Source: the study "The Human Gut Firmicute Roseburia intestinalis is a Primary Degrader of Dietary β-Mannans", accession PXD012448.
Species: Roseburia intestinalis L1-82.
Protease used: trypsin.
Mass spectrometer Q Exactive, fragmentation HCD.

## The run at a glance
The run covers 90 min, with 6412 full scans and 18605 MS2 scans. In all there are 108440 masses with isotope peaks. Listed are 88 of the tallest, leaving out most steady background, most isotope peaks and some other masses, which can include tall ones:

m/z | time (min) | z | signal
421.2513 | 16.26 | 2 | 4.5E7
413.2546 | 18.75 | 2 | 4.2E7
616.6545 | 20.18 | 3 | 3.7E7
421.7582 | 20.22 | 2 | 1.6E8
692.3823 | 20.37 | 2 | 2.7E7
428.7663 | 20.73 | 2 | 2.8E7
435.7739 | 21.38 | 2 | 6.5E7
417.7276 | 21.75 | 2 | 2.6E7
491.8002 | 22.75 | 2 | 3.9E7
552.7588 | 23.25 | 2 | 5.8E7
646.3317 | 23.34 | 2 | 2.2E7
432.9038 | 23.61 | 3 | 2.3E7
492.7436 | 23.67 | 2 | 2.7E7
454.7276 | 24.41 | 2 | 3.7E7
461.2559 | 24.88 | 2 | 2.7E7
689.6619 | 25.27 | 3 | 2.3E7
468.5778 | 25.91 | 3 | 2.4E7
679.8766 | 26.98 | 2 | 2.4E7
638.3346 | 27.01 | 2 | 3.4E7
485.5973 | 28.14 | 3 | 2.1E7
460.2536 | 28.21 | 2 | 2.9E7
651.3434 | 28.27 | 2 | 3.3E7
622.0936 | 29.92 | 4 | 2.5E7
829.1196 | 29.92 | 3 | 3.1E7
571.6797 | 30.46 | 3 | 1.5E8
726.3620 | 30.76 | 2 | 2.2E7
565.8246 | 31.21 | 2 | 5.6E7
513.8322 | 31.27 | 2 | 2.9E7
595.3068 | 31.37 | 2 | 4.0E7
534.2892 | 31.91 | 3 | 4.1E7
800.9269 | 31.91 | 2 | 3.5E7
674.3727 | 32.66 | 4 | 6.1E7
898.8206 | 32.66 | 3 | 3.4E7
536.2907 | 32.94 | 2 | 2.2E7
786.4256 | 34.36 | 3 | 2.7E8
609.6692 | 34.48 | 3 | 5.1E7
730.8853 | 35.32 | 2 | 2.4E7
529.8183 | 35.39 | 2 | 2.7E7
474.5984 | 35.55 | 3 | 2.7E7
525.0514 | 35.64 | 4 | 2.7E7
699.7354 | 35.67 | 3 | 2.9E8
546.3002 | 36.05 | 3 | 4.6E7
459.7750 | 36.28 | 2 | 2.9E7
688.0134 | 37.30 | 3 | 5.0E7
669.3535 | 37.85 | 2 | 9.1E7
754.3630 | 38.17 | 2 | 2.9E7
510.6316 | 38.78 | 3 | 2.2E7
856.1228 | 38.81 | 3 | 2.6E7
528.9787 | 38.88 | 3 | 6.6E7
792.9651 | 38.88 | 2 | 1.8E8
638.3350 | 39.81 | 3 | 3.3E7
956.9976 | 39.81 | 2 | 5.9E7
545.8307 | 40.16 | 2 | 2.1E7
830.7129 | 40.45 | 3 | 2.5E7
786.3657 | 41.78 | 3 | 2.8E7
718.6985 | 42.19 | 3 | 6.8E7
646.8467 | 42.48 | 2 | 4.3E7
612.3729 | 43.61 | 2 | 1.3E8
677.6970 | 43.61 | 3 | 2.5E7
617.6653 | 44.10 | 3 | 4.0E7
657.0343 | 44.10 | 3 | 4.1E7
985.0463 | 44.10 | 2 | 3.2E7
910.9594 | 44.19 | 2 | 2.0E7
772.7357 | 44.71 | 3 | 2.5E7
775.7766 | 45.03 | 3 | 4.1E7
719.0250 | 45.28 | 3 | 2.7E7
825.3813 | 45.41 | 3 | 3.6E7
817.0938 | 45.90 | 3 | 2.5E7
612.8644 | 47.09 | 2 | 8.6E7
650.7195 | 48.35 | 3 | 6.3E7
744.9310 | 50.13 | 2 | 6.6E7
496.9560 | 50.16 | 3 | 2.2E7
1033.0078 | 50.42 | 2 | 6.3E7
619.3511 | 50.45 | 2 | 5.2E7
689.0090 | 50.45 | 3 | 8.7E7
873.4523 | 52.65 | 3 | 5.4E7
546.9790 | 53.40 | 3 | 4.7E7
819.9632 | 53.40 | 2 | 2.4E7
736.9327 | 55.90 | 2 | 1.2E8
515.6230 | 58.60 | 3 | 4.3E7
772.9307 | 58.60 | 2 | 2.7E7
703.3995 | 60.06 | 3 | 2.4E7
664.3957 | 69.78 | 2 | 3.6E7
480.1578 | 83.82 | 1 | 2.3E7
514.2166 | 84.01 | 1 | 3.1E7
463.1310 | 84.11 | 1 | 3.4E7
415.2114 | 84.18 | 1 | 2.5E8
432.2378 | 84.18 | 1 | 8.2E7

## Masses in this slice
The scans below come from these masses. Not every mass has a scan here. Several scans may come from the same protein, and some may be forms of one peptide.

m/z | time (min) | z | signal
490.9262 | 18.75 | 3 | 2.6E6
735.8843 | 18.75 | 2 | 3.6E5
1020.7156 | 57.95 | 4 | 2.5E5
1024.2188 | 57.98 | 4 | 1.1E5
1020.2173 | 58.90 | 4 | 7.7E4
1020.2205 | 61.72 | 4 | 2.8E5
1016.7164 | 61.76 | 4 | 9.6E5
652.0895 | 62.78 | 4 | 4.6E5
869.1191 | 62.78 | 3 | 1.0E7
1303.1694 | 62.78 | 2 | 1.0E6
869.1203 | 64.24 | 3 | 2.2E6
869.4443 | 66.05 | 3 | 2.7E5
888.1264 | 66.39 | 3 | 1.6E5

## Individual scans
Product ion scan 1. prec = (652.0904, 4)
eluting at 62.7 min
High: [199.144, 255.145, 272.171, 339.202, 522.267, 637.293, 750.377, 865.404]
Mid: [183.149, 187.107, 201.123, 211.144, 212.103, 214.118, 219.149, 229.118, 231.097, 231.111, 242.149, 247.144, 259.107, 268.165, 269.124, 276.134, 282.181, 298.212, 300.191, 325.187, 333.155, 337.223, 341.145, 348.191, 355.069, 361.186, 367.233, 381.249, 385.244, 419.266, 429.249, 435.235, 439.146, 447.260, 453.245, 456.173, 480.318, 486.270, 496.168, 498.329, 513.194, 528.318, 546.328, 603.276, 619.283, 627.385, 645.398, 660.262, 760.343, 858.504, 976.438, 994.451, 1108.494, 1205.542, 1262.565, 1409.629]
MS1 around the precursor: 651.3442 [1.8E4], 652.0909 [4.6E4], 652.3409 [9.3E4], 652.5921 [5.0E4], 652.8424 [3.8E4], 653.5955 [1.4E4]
Best match: VVVSIFVNPIQFGPNEDLDSYPR
How sure: 99%
Protein: Pantothenate synthetase (panC, C7GCJ0)
Fragment assignments:
ion	m/z
internal PI-CO	183.149
internal VS	187.107
b2	199.144
internal SI	201.123
internal PI	211.144
internal NP	212.103
internal VN	214.118
internal FV-CO	219.149
internal DL	229.118
internal IQ	242.149
internal FV	247.144
y2-NH3	255.145
internal GPN	269.124
y2	272.171
internal QF	276.134
internal VSI-H2O	282.181
b3	298.212
internal VSI	300.191
internal NPI	325.187
internal QFG	333.155
internal PIQ	339.202
internal PNE	341.145
internal SIF	348.191
internal FVN	361.186
b4-H2O	367.233
b4	385.244
y3	435.235
internal VSIF	447.260
internal NPIQ	453.245
internal PNED	456.173
b5-H2O	480.318
internal PIQF	486.270
b5	498.329
y4	522.267
y10 2+	603.276
y5-H2O	619.283
b6-H2O	627.385
y5	637.293
b6	645.398
y6	750.377
y13-H2O 2+	760.343
b8	858.504
y7	865.404
y8-H2O	976.438
y8	994.451
y9	1108.494
y10	1205.542
y11	1262.565
y12	1409.629

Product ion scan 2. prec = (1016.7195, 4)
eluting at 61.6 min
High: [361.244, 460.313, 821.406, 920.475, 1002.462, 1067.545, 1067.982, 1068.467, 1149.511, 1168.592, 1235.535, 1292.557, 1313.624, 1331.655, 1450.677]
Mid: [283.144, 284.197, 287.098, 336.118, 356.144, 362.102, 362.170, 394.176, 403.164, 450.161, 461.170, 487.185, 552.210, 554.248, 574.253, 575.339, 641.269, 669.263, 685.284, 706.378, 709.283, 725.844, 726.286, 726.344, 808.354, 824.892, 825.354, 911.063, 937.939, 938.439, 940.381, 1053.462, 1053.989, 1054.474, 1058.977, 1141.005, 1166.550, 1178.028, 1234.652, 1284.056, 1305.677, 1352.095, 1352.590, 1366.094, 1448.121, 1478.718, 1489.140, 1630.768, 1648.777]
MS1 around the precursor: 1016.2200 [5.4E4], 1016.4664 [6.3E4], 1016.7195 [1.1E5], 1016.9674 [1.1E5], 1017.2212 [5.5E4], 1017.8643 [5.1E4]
Best match: LC[+57.0215]EEHGVDLIFHPTPEEMYGDNFYTFVDMDVLTK as its M+2 isotope
How sure: 99%
Protein: Pantothenate synthetase (panC, C7GCJ0)
Fragment assignments:
ion	m/z
internal GDN	287.098
internal YGD	336.118
internal PEE	356.144
y3	361.244
internal DMD	362.102
internal FVD	362.170
b3	403.164
internal YGDN	450.161
y4	460.313
internal VDMD	461.170
internal PEEM	487.185
internal PTPEE	554.248
y5	575.339
a5	641.269
b5	669.263
internal PTPEEM	685.284
y6	706.378
b12 2+	725.844
b6	726.286
b12 2+ M+1	726.344
y7	821.406
b14 2+	824.892
b7	825.354
b23 3+	911.063
y8	920.475
b16 2+	937.939
b16 2+ M+1	938.439
b8	940.381
b17 2+	1002.462
b9	1053.462
b9 M+1	1054.474
b18-H2O 2+	1058.977
y9	1067.545
b18 2+	1067.982
b19 2+	1149.511
b10	1166.550
y10	1168.592
b20 2+	1178.028
b21 2+	1235.535
b22-NH3 2+	1284.056
b22 2+	1292.557
b11	1313.624
y11	1331.655
b23 2+	1366.094
b12	1450.677
y12	1478.718
b25-H2O 2+	1489.140
b14-H2O	1630.768
b14	1648.777

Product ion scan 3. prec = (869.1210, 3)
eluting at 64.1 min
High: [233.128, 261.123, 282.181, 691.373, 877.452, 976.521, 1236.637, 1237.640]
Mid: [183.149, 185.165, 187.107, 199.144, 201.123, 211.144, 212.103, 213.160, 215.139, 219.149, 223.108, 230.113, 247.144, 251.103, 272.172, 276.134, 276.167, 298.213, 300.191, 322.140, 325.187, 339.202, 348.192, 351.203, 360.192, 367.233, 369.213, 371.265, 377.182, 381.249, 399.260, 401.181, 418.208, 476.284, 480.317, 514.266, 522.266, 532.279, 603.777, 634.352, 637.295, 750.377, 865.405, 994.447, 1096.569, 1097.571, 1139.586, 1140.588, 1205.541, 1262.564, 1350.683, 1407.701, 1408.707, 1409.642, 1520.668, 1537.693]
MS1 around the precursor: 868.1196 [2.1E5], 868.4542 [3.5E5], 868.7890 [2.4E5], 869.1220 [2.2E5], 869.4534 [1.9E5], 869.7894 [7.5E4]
Same neutral mass as scan 1, in a different charge state. Recurring here: scan 1's y4, y5, y6, y7, y8, y10, y11 and y12.
Best match: VVVSIFVNPIQFGPNEDLDSYPR
How sure: 99%
Protein: Pantothenate synthetase (panC, C7GCJ0)
Fragment assignments:
ion	m/z
b2	199.144
y2	272.172
internal VSI-H2O	282.181
b3	298.213
internal VSI	300.191
internal NPI	325.187
internal PIQ	339.202
internal SIF	348.192
b4-H2O	367.233
internal VVSI	399.260
y3-NH3	418.208
b5-H2O	480.317
y4	522.266
y5	637.295
y6	750.377
y7	865.405
y8	994.447
y10	1205.541
y11	1262.564
y12	1409.642
y13-NH3	1520.668
y13	1537.693

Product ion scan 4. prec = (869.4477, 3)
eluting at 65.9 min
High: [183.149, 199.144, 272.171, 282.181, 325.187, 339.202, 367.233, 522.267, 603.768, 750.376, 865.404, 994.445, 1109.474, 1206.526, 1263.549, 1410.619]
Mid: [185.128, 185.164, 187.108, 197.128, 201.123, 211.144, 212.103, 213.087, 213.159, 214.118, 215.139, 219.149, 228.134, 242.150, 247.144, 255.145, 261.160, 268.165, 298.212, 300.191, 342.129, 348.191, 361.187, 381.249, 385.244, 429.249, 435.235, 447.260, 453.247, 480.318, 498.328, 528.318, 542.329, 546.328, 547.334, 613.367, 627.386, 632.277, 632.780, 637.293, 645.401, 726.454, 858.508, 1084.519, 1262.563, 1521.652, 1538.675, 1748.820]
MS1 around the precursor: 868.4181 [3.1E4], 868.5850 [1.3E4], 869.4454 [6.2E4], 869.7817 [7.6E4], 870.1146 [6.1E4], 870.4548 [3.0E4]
Against scan 3, this peptide measures about 0.98 Da heavier. Recurring here: that scan's b2, b3, y2, y4, y5, y6, y7 and y8. Shifted by that mass: scan 3's y10 to 1206.526, y11 to 1263.549, y12 to 1410.619, y13 to 1538.675.
Best match: VVVSIFVNPIQFGPN[+0.9840]EDLDSYPR
How sure: 99%
Protein: Pantothenate synthetase (panC, C7GCJ0)
Fragment assignments:
ion	m/z
internal PI-CO	183.149
internal VS	187.108
b2	199.144
internal SI	201.123
internal PI	211.144
internal NP	212.103
internal PN[+0.9840]	213.087
internal VN	214.118
internal FV-CO	219.149
internal IQ	242.150
internal FV	247.144
y2-NH3	255.145
internal IF	261.160
y2	272.171
internal VSI-H2O	282.181
b3	298.212
internal VSI	300.191
internal NPI	325.187
internal PIQ	339.202
internal PN[+0.9840]E	342.129
internal SIF	348.191
internal FVN	361.187
b4-H2O	367.233
b4	385.244
y3	435.235
internal VSIF	447.260
internal NPIQ	453.247
b5-H2O	480.318
b5	498.328
y4	522.267
y10 2+	603.768
b6-H2O	627.386
y11 2+	632.277
y11 2+ M+1	632.780
y5	637.293
b6	645.401
b7-H2O	726.454
y6	750.376
b8	858.508
y7	865.404
y8	994.445
y9	1109.474
y10	1206.526
y11	1263.549
y12	1410.619
y13-NH3	1521.652
y13	1538.675
y15	1748.820

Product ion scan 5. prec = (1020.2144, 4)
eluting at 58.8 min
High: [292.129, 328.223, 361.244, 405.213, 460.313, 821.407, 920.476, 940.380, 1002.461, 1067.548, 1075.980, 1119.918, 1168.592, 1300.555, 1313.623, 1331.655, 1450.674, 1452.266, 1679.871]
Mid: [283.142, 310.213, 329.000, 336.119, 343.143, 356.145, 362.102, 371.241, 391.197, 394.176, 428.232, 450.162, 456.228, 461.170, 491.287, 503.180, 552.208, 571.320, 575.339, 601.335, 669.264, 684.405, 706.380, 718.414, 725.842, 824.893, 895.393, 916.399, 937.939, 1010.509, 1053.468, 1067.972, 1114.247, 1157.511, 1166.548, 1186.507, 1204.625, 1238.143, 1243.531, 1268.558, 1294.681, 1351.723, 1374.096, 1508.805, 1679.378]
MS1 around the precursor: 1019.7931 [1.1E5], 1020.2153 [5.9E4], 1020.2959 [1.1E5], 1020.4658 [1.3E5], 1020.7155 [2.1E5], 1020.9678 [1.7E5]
Best match: LC[+57.0215]EEHGVDLIFHPTPEEM[+15.9949]YGDNFYTFVDMDVLTK
How sure: 99%
Protein: Pantothenate synthetase (panC, C7GCJ0)
Fragment assignments:
ion	m/z
internal YGD	336.119
internal PEE	356.145
y3	361.244
internal DMD	362.102
internal YGDN	450.162
y4	460.313
internal VDMD	461.170
internal PEEM[+15.9949]	503.180
y5	575.339
b5	669.264
y6	706.380
b12 2+	725.842
y7	821.407
b14 2+	824.893
b23 3+	916.399
y8	920.476
b16 2+	937.939
b8	940.380
b17 2+	1002.461
b9	1053.468
y9	1067.548
b18 2+	1075.980
b19 2+	1157.511
b10	1166.548
y10	1168.592
b21 2+	1243.531
b22 2+	1300.555
b11	1313.623
y11	1331.655
b23 2+	1374.096
b12	1450.674

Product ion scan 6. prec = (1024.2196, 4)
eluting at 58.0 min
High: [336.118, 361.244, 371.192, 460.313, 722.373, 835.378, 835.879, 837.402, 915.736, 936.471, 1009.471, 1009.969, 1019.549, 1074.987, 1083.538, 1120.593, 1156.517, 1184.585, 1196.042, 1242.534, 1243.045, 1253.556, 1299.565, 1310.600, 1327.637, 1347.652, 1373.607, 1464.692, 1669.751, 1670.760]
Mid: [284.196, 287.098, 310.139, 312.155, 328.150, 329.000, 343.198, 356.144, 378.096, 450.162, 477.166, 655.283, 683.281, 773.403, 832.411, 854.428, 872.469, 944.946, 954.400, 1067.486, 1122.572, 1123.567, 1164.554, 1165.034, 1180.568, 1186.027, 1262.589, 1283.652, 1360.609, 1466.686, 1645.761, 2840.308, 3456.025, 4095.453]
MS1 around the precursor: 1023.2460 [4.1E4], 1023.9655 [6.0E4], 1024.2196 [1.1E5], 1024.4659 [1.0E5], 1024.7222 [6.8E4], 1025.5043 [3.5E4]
Relative to scan 5, this peptide measures about 16.02 Da heavier. Shared peaks include that scan's y3 and y4. Moved by the same mass: that scan's y11 to 1347.652.
Best match: LC[+57.0215]EEHGVDLIFHPTPEEM[+15.9949]YGDNFYTFVDM[+15.9949]DVLTK
How sure: 90%
Protein: Pantothenate synthetase (panC, C7GCJ0)
Fragment assignments:
ion	m/z
internal GDN	287.098
internal TPE-H2O	310.139
internal TPE	328.150
internal YGD	336.118
internal PEE	356.144
y3	361.244
internal DM[+15.9949]D	378.096
internal YGDN	450.162
y4	460.313
internal VDM[+15.9949]D	477.166
y6	722.373
y7-CH4SO	773.403
y7	837.402
y8-CH4SO	872.469
y8	936.471
y9	1083.538
y10-CH4SO	1120.593
y10	1184.585
b20 2+	1186.027
y11-CH4SO	1283.652
y11	1347.652

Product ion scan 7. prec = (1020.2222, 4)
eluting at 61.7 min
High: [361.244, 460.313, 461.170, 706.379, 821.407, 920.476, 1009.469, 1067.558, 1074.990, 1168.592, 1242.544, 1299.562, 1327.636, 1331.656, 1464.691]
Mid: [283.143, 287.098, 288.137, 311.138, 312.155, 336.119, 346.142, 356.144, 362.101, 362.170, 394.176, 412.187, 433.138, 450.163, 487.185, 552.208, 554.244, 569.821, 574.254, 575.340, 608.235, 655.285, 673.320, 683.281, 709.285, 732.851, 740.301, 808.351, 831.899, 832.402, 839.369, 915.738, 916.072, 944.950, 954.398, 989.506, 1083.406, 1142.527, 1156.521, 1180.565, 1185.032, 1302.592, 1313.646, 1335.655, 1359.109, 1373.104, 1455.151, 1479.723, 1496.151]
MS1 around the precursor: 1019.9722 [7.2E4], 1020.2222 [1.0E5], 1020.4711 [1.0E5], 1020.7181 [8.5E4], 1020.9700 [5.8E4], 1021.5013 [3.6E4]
Same precursor as scan 5, but 3 min later. The peaks in common include scan 5's y3, y4, y5, y6, y7, y8, y10 and y11.
Best match: LC[+57.0215]EEHGVDLIFHPTPEEM[+15.9949]YGDNFYTFVDMDVLTK
How sure: 90%
Protein: Pantothenate synthetase (panC, C7GCJ0)
Fragment assignments:
ion	m/z
internal GDN	287.098
internal YGD	336.119
internal VDM	346.142
internal PEE	356.144
y3	361.244
internal DMD	362.101
internal FVD	362.170
internal FYT-H2O	394.176
internal FYT	412.187
internal YGDN	450.163
y4	460.313
internal VDMD	461.170
internal PTPEE	554.244
y5	575.340
y6	706.379
y7	821.407
y8	920.476
y10	1168.592
y11-H2O	1313.646
y11	1331.656

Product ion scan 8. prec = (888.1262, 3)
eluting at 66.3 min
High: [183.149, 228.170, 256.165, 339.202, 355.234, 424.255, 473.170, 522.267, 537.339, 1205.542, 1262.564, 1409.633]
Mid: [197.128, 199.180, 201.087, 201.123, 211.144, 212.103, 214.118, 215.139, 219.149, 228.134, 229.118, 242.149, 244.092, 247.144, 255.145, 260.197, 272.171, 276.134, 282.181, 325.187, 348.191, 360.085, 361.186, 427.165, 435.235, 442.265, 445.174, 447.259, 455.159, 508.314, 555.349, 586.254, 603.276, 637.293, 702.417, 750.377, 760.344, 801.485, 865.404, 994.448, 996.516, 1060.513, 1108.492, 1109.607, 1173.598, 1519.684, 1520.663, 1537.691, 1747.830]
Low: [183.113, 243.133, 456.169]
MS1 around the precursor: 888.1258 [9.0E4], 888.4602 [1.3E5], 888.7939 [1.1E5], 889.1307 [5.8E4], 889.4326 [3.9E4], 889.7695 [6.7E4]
Relative to scan 3, this peptide measures about 57.02 Da heavier. Recurring here: that scan's y5, y6, y7, y8, y10, y11, y12 and y13. Moved by the same mass: scan 3's b2 to 256.165, b3 to 355.234.
Best match: [+57.0215]-VVVSIFVNPIQFGPNEDLDSYPR
How sure: 75%
Protein: Pantothenate synthetase (panC, C7GCJ0), if the peptide is right
Fragment assignments:
ion	m/z
internal SI-H2O	183.113
internal PI-CO	183.149
internal SI	201.123
internal PI	211.144
internal NP	212.103
internal VN	214.118
internal FV-CO	219.149
a2	228.170
internal DL	229.118
internal IQ	242.149
internal NE	244.092
internal FV	247.144
y2-NH3	255.145
b2	256.165
y2	272.171
internal QF	276.134
internal NPI	325.187
internal PIQ	339.202
internal SIF	348.191
b3	355.234
internal FVN	361.186
b4-H2O	424.255
y3	435.235
b4	442.265
internal VSIF	447.259
internal PNED	456.169
y4	522.267
b5-H2O	537.339
b5	555.349
y10 2+	603.276
y5	637.293
b6	702.417
y6	750.377
y13-H2O 2+	760.344
b7	801.485
y7	865.404
y8	994.448
y9	1108.492
y10	1205.542
y11	1262.564
y12	1409.633
y13-H2O	1519.684
y13-NH3	1520.663
y13	1537.691
y15	1747.830

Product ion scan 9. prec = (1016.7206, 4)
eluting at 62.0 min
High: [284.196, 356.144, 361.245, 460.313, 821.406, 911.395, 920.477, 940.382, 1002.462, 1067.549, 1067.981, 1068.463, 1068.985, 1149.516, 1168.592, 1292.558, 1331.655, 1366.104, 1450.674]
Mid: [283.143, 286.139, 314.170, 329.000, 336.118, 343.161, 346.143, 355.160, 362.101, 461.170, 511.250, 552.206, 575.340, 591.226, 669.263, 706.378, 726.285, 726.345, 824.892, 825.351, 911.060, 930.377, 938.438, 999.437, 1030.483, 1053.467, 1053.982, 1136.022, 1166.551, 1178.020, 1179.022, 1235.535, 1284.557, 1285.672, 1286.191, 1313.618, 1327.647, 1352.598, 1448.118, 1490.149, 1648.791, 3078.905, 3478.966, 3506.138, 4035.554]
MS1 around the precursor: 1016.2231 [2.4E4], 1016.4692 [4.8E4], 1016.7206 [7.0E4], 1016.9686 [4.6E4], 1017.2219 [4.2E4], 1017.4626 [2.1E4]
Best match: LC[+57.0215]EEHGVDLIFHPTPEEMYGDNFYTFVDMDVLTK as its M+2 isotope
How sure: 99%
Protein: Pantothenate synthetase (panC, C7GCJ0)
Fragment assignments:
ion	m/z
internal YGD	336.118
internal VDM	346.143
internal PEE	356.144
y3	361.245
internal DMD	362.101
y4	460.313
internal VDMD	461.170
y5	575.340
b5	669.263
y6	706.378
b6	726.285
y7	821.406
b14 2+	824.892
b7	825.351
b23 3+	911.060
b23 3+ M+1	911.395
y8	920.477
b8	940.382
b17 2+	1002.462
b9	1053.467
y9	1067.549
b18 2+	1067.981
b19 2+	1149.516
b10	1166.551
y10	1168.592
b20 2+	1178.020
b21 2+	1235.535
b22 2+	1292.558
b11	1313.618
y11	1331.655
b23 2+	1366.104
b12	1450.674
b14	1648.791

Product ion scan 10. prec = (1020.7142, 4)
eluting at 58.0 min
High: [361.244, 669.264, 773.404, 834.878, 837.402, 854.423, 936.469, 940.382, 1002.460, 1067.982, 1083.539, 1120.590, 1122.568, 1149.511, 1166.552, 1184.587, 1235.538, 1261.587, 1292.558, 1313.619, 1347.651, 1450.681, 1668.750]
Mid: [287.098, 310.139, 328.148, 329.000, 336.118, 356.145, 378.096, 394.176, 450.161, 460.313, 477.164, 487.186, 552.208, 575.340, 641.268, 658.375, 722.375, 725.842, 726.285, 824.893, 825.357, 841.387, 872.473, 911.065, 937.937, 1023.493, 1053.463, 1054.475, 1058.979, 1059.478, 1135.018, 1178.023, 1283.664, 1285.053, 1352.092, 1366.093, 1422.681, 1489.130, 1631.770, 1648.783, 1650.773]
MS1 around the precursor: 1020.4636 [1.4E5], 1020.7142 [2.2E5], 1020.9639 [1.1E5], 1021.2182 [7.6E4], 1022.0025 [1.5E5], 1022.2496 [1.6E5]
Best match: LC[+57.0215]EEHGVDLIFHPTPEEMYGDNFYTFVDM[+15.9949]DVLTK as its M+2 isotope
How sure: 99%
Protein: Pantothenate synthetase (panC, C7GCJ0)
Fragment assignments:
ion	m/z
internal GDN	287.098
internal TPE-H2O	310.139
internal TPE	328.148
internal YGD	336.118
internal PEE	356.145
y3	361.244
internal DM[+15.9949]D	378.096
internal YGDN	450.161
y4	460.313
internal VDM[+15.9949]D	477.164
internal PEEM	487.186
y5	575.340
a5	641.268
y6-CH4SO	658.375
b5	669.264
y6	722.375
b12 2+	725.842
b6	726.285
y7-CH4SO	773.404
b14 2+	824.893
b7	825.357
y7	837.402
y8-CH4SO	872.473
b23 3+	911.065
y8	936.469
b16 2+	937.937
b8	940.382
b17 2+	1002.460
b9	1053.463
b9 M+1	1054.475
b18-H2O 2+	1058.979
b18-H2O 2+ M+1	1059.478
b18 2+	1067.982
y9	1083.539
y10-CH4SO	1120.590
b19 2+	1149.511
b10	1166.552
b20 2+	1178.023
y10	1184.587
b21 2+	1235.538
b22 2+	1292.558
b11	1313.619
y11	1347.651
b23 2+	1366.093
a12	1422.681
b12	1450.681
b25-H2O 2+	1489.130
b14	1648.783

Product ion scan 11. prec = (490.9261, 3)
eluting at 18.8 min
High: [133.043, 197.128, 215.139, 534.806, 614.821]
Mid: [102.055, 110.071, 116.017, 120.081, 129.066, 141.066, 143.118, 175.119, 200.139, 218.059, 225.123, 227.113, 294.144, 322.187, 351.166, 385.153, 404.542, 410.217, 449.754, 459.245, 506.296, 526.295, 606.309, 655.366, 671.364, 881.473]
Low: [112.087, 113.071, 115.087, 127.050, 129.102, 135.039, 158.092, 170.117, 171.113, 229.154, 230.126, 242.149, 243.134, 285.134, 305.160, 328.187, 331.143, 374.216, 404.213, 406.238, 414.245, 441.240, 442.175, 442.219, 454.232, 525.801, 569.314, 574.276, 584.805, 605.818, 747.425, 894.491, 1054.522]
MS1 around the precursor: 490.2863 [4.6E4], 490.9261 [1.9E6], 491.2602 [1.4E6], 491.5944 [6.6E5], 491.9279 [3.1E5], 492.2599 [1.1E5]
Best match: ELC[+57.0215]GLSRPVHFR
How sure: 99%
Protein: Pantothenate synthetase (panC, C7GCJ0)
Fragment assignments:
ion	m/z
a1	102.055
Imm-H	110.071
Imm-R-NH3	112.087
Imm-F	120.081
Imm-C(cam)	133.043
internal GL-CO	143.118
y1-NH3	158.092
internal GL	171.113
y1	175.119
internal PV	197.128
a2	215.139
internal C[+57.0215]G	218.059
b2-H2O	225.123
y3 2+	230.126
b2	243.134
internal HF	285.134
y2-NH3	305.160
y2	322.187
y5 2+	328.187
internal LC[+57.0215]G	331.143
b3-H2O	385.153
y6 2+	406.238
y10 3+	410.217
internal GLSR	414.245
y7-NH3 2+	441.240
b4-H2O	442.175
y3-NH3	442.219
y7 2+	449.754
y3	459.245
y8 2+	506.296
y9-H2O 2+	525.801
y9-NH3 2+	526.295
y9 2+	534.806
y10-H2O 2+	605.818
y10-NH3 2+	606.309
y10 2+	614.821
y5	655.366
y11 2+	671.364
y7-NH3	881.473

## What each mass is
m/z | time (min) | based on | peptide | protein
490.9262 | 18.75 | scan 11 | ELC[+57.0215]GLSRPVHFR | panC
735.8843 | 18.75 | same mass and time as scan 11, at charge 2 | ELC[+57.0215]GLSRPVHFR | panC
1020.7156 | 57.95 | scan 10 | LC[+57.0215]EEHGVDLIFHPTPEEMYGDNFYTFVDM[+15.9949]DVLTK as its M+2 isotope | panC
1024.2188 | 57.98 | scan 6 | LC[+57.0215]EEHGVDLIFHPTPEEM[+15.9949]YGDNFYTFVDM[+15.9949]DVLTK | panC
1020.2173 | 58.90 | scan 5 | LC[+57.0215]EEHGVDLIFHPTPEEM[+15.9949]YGDNFYTFVDMDVLTK | panC
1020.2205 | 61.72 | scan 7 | LC[+57.0215]EEHGVDLIFHPTPEEM[+15.9949]YGDNFYTFVDMDVLTK | panC
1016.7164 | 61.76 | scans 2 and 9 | LC[+57.0215]EEHGVDLIFHPTPEEMYGDNFYTFVDMDVLTK as its M+2 isotope | panC
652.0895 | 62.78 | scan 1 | VVVSIFVNPIQFGPNEDLDSYPR | panC
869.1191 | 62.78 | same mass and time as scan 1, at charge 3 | VVVSIFVNPIQFGPNEDLDSYPR | panC
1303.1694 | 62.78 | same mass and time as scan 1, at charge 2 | VVVSIFVNPIQFGPNEDLDSYPR | panC
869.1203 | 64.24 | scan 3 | VVVSIFVNPIQFGPNEDLDSYPR | panC
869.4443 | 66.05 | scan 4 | VVVSIFVNPIQFGPN[+0.9840]EDLDSYPR | panC
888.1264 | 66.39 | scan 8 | [+57.0215]-VVVSIFVNPIQFGPNEDLDSYPR (uncertain) | panC, if the peptide is right

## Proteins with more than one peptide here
- Scans 1, 2, 3, 4, 5, 6, 7, 9, 10 and 11: 3 peptides of Pantothenate synthetase (panC, C7GCJ0). These scans cover residues 51-73 and 81-126 of its 281 residues. Scan 8 may belong here too.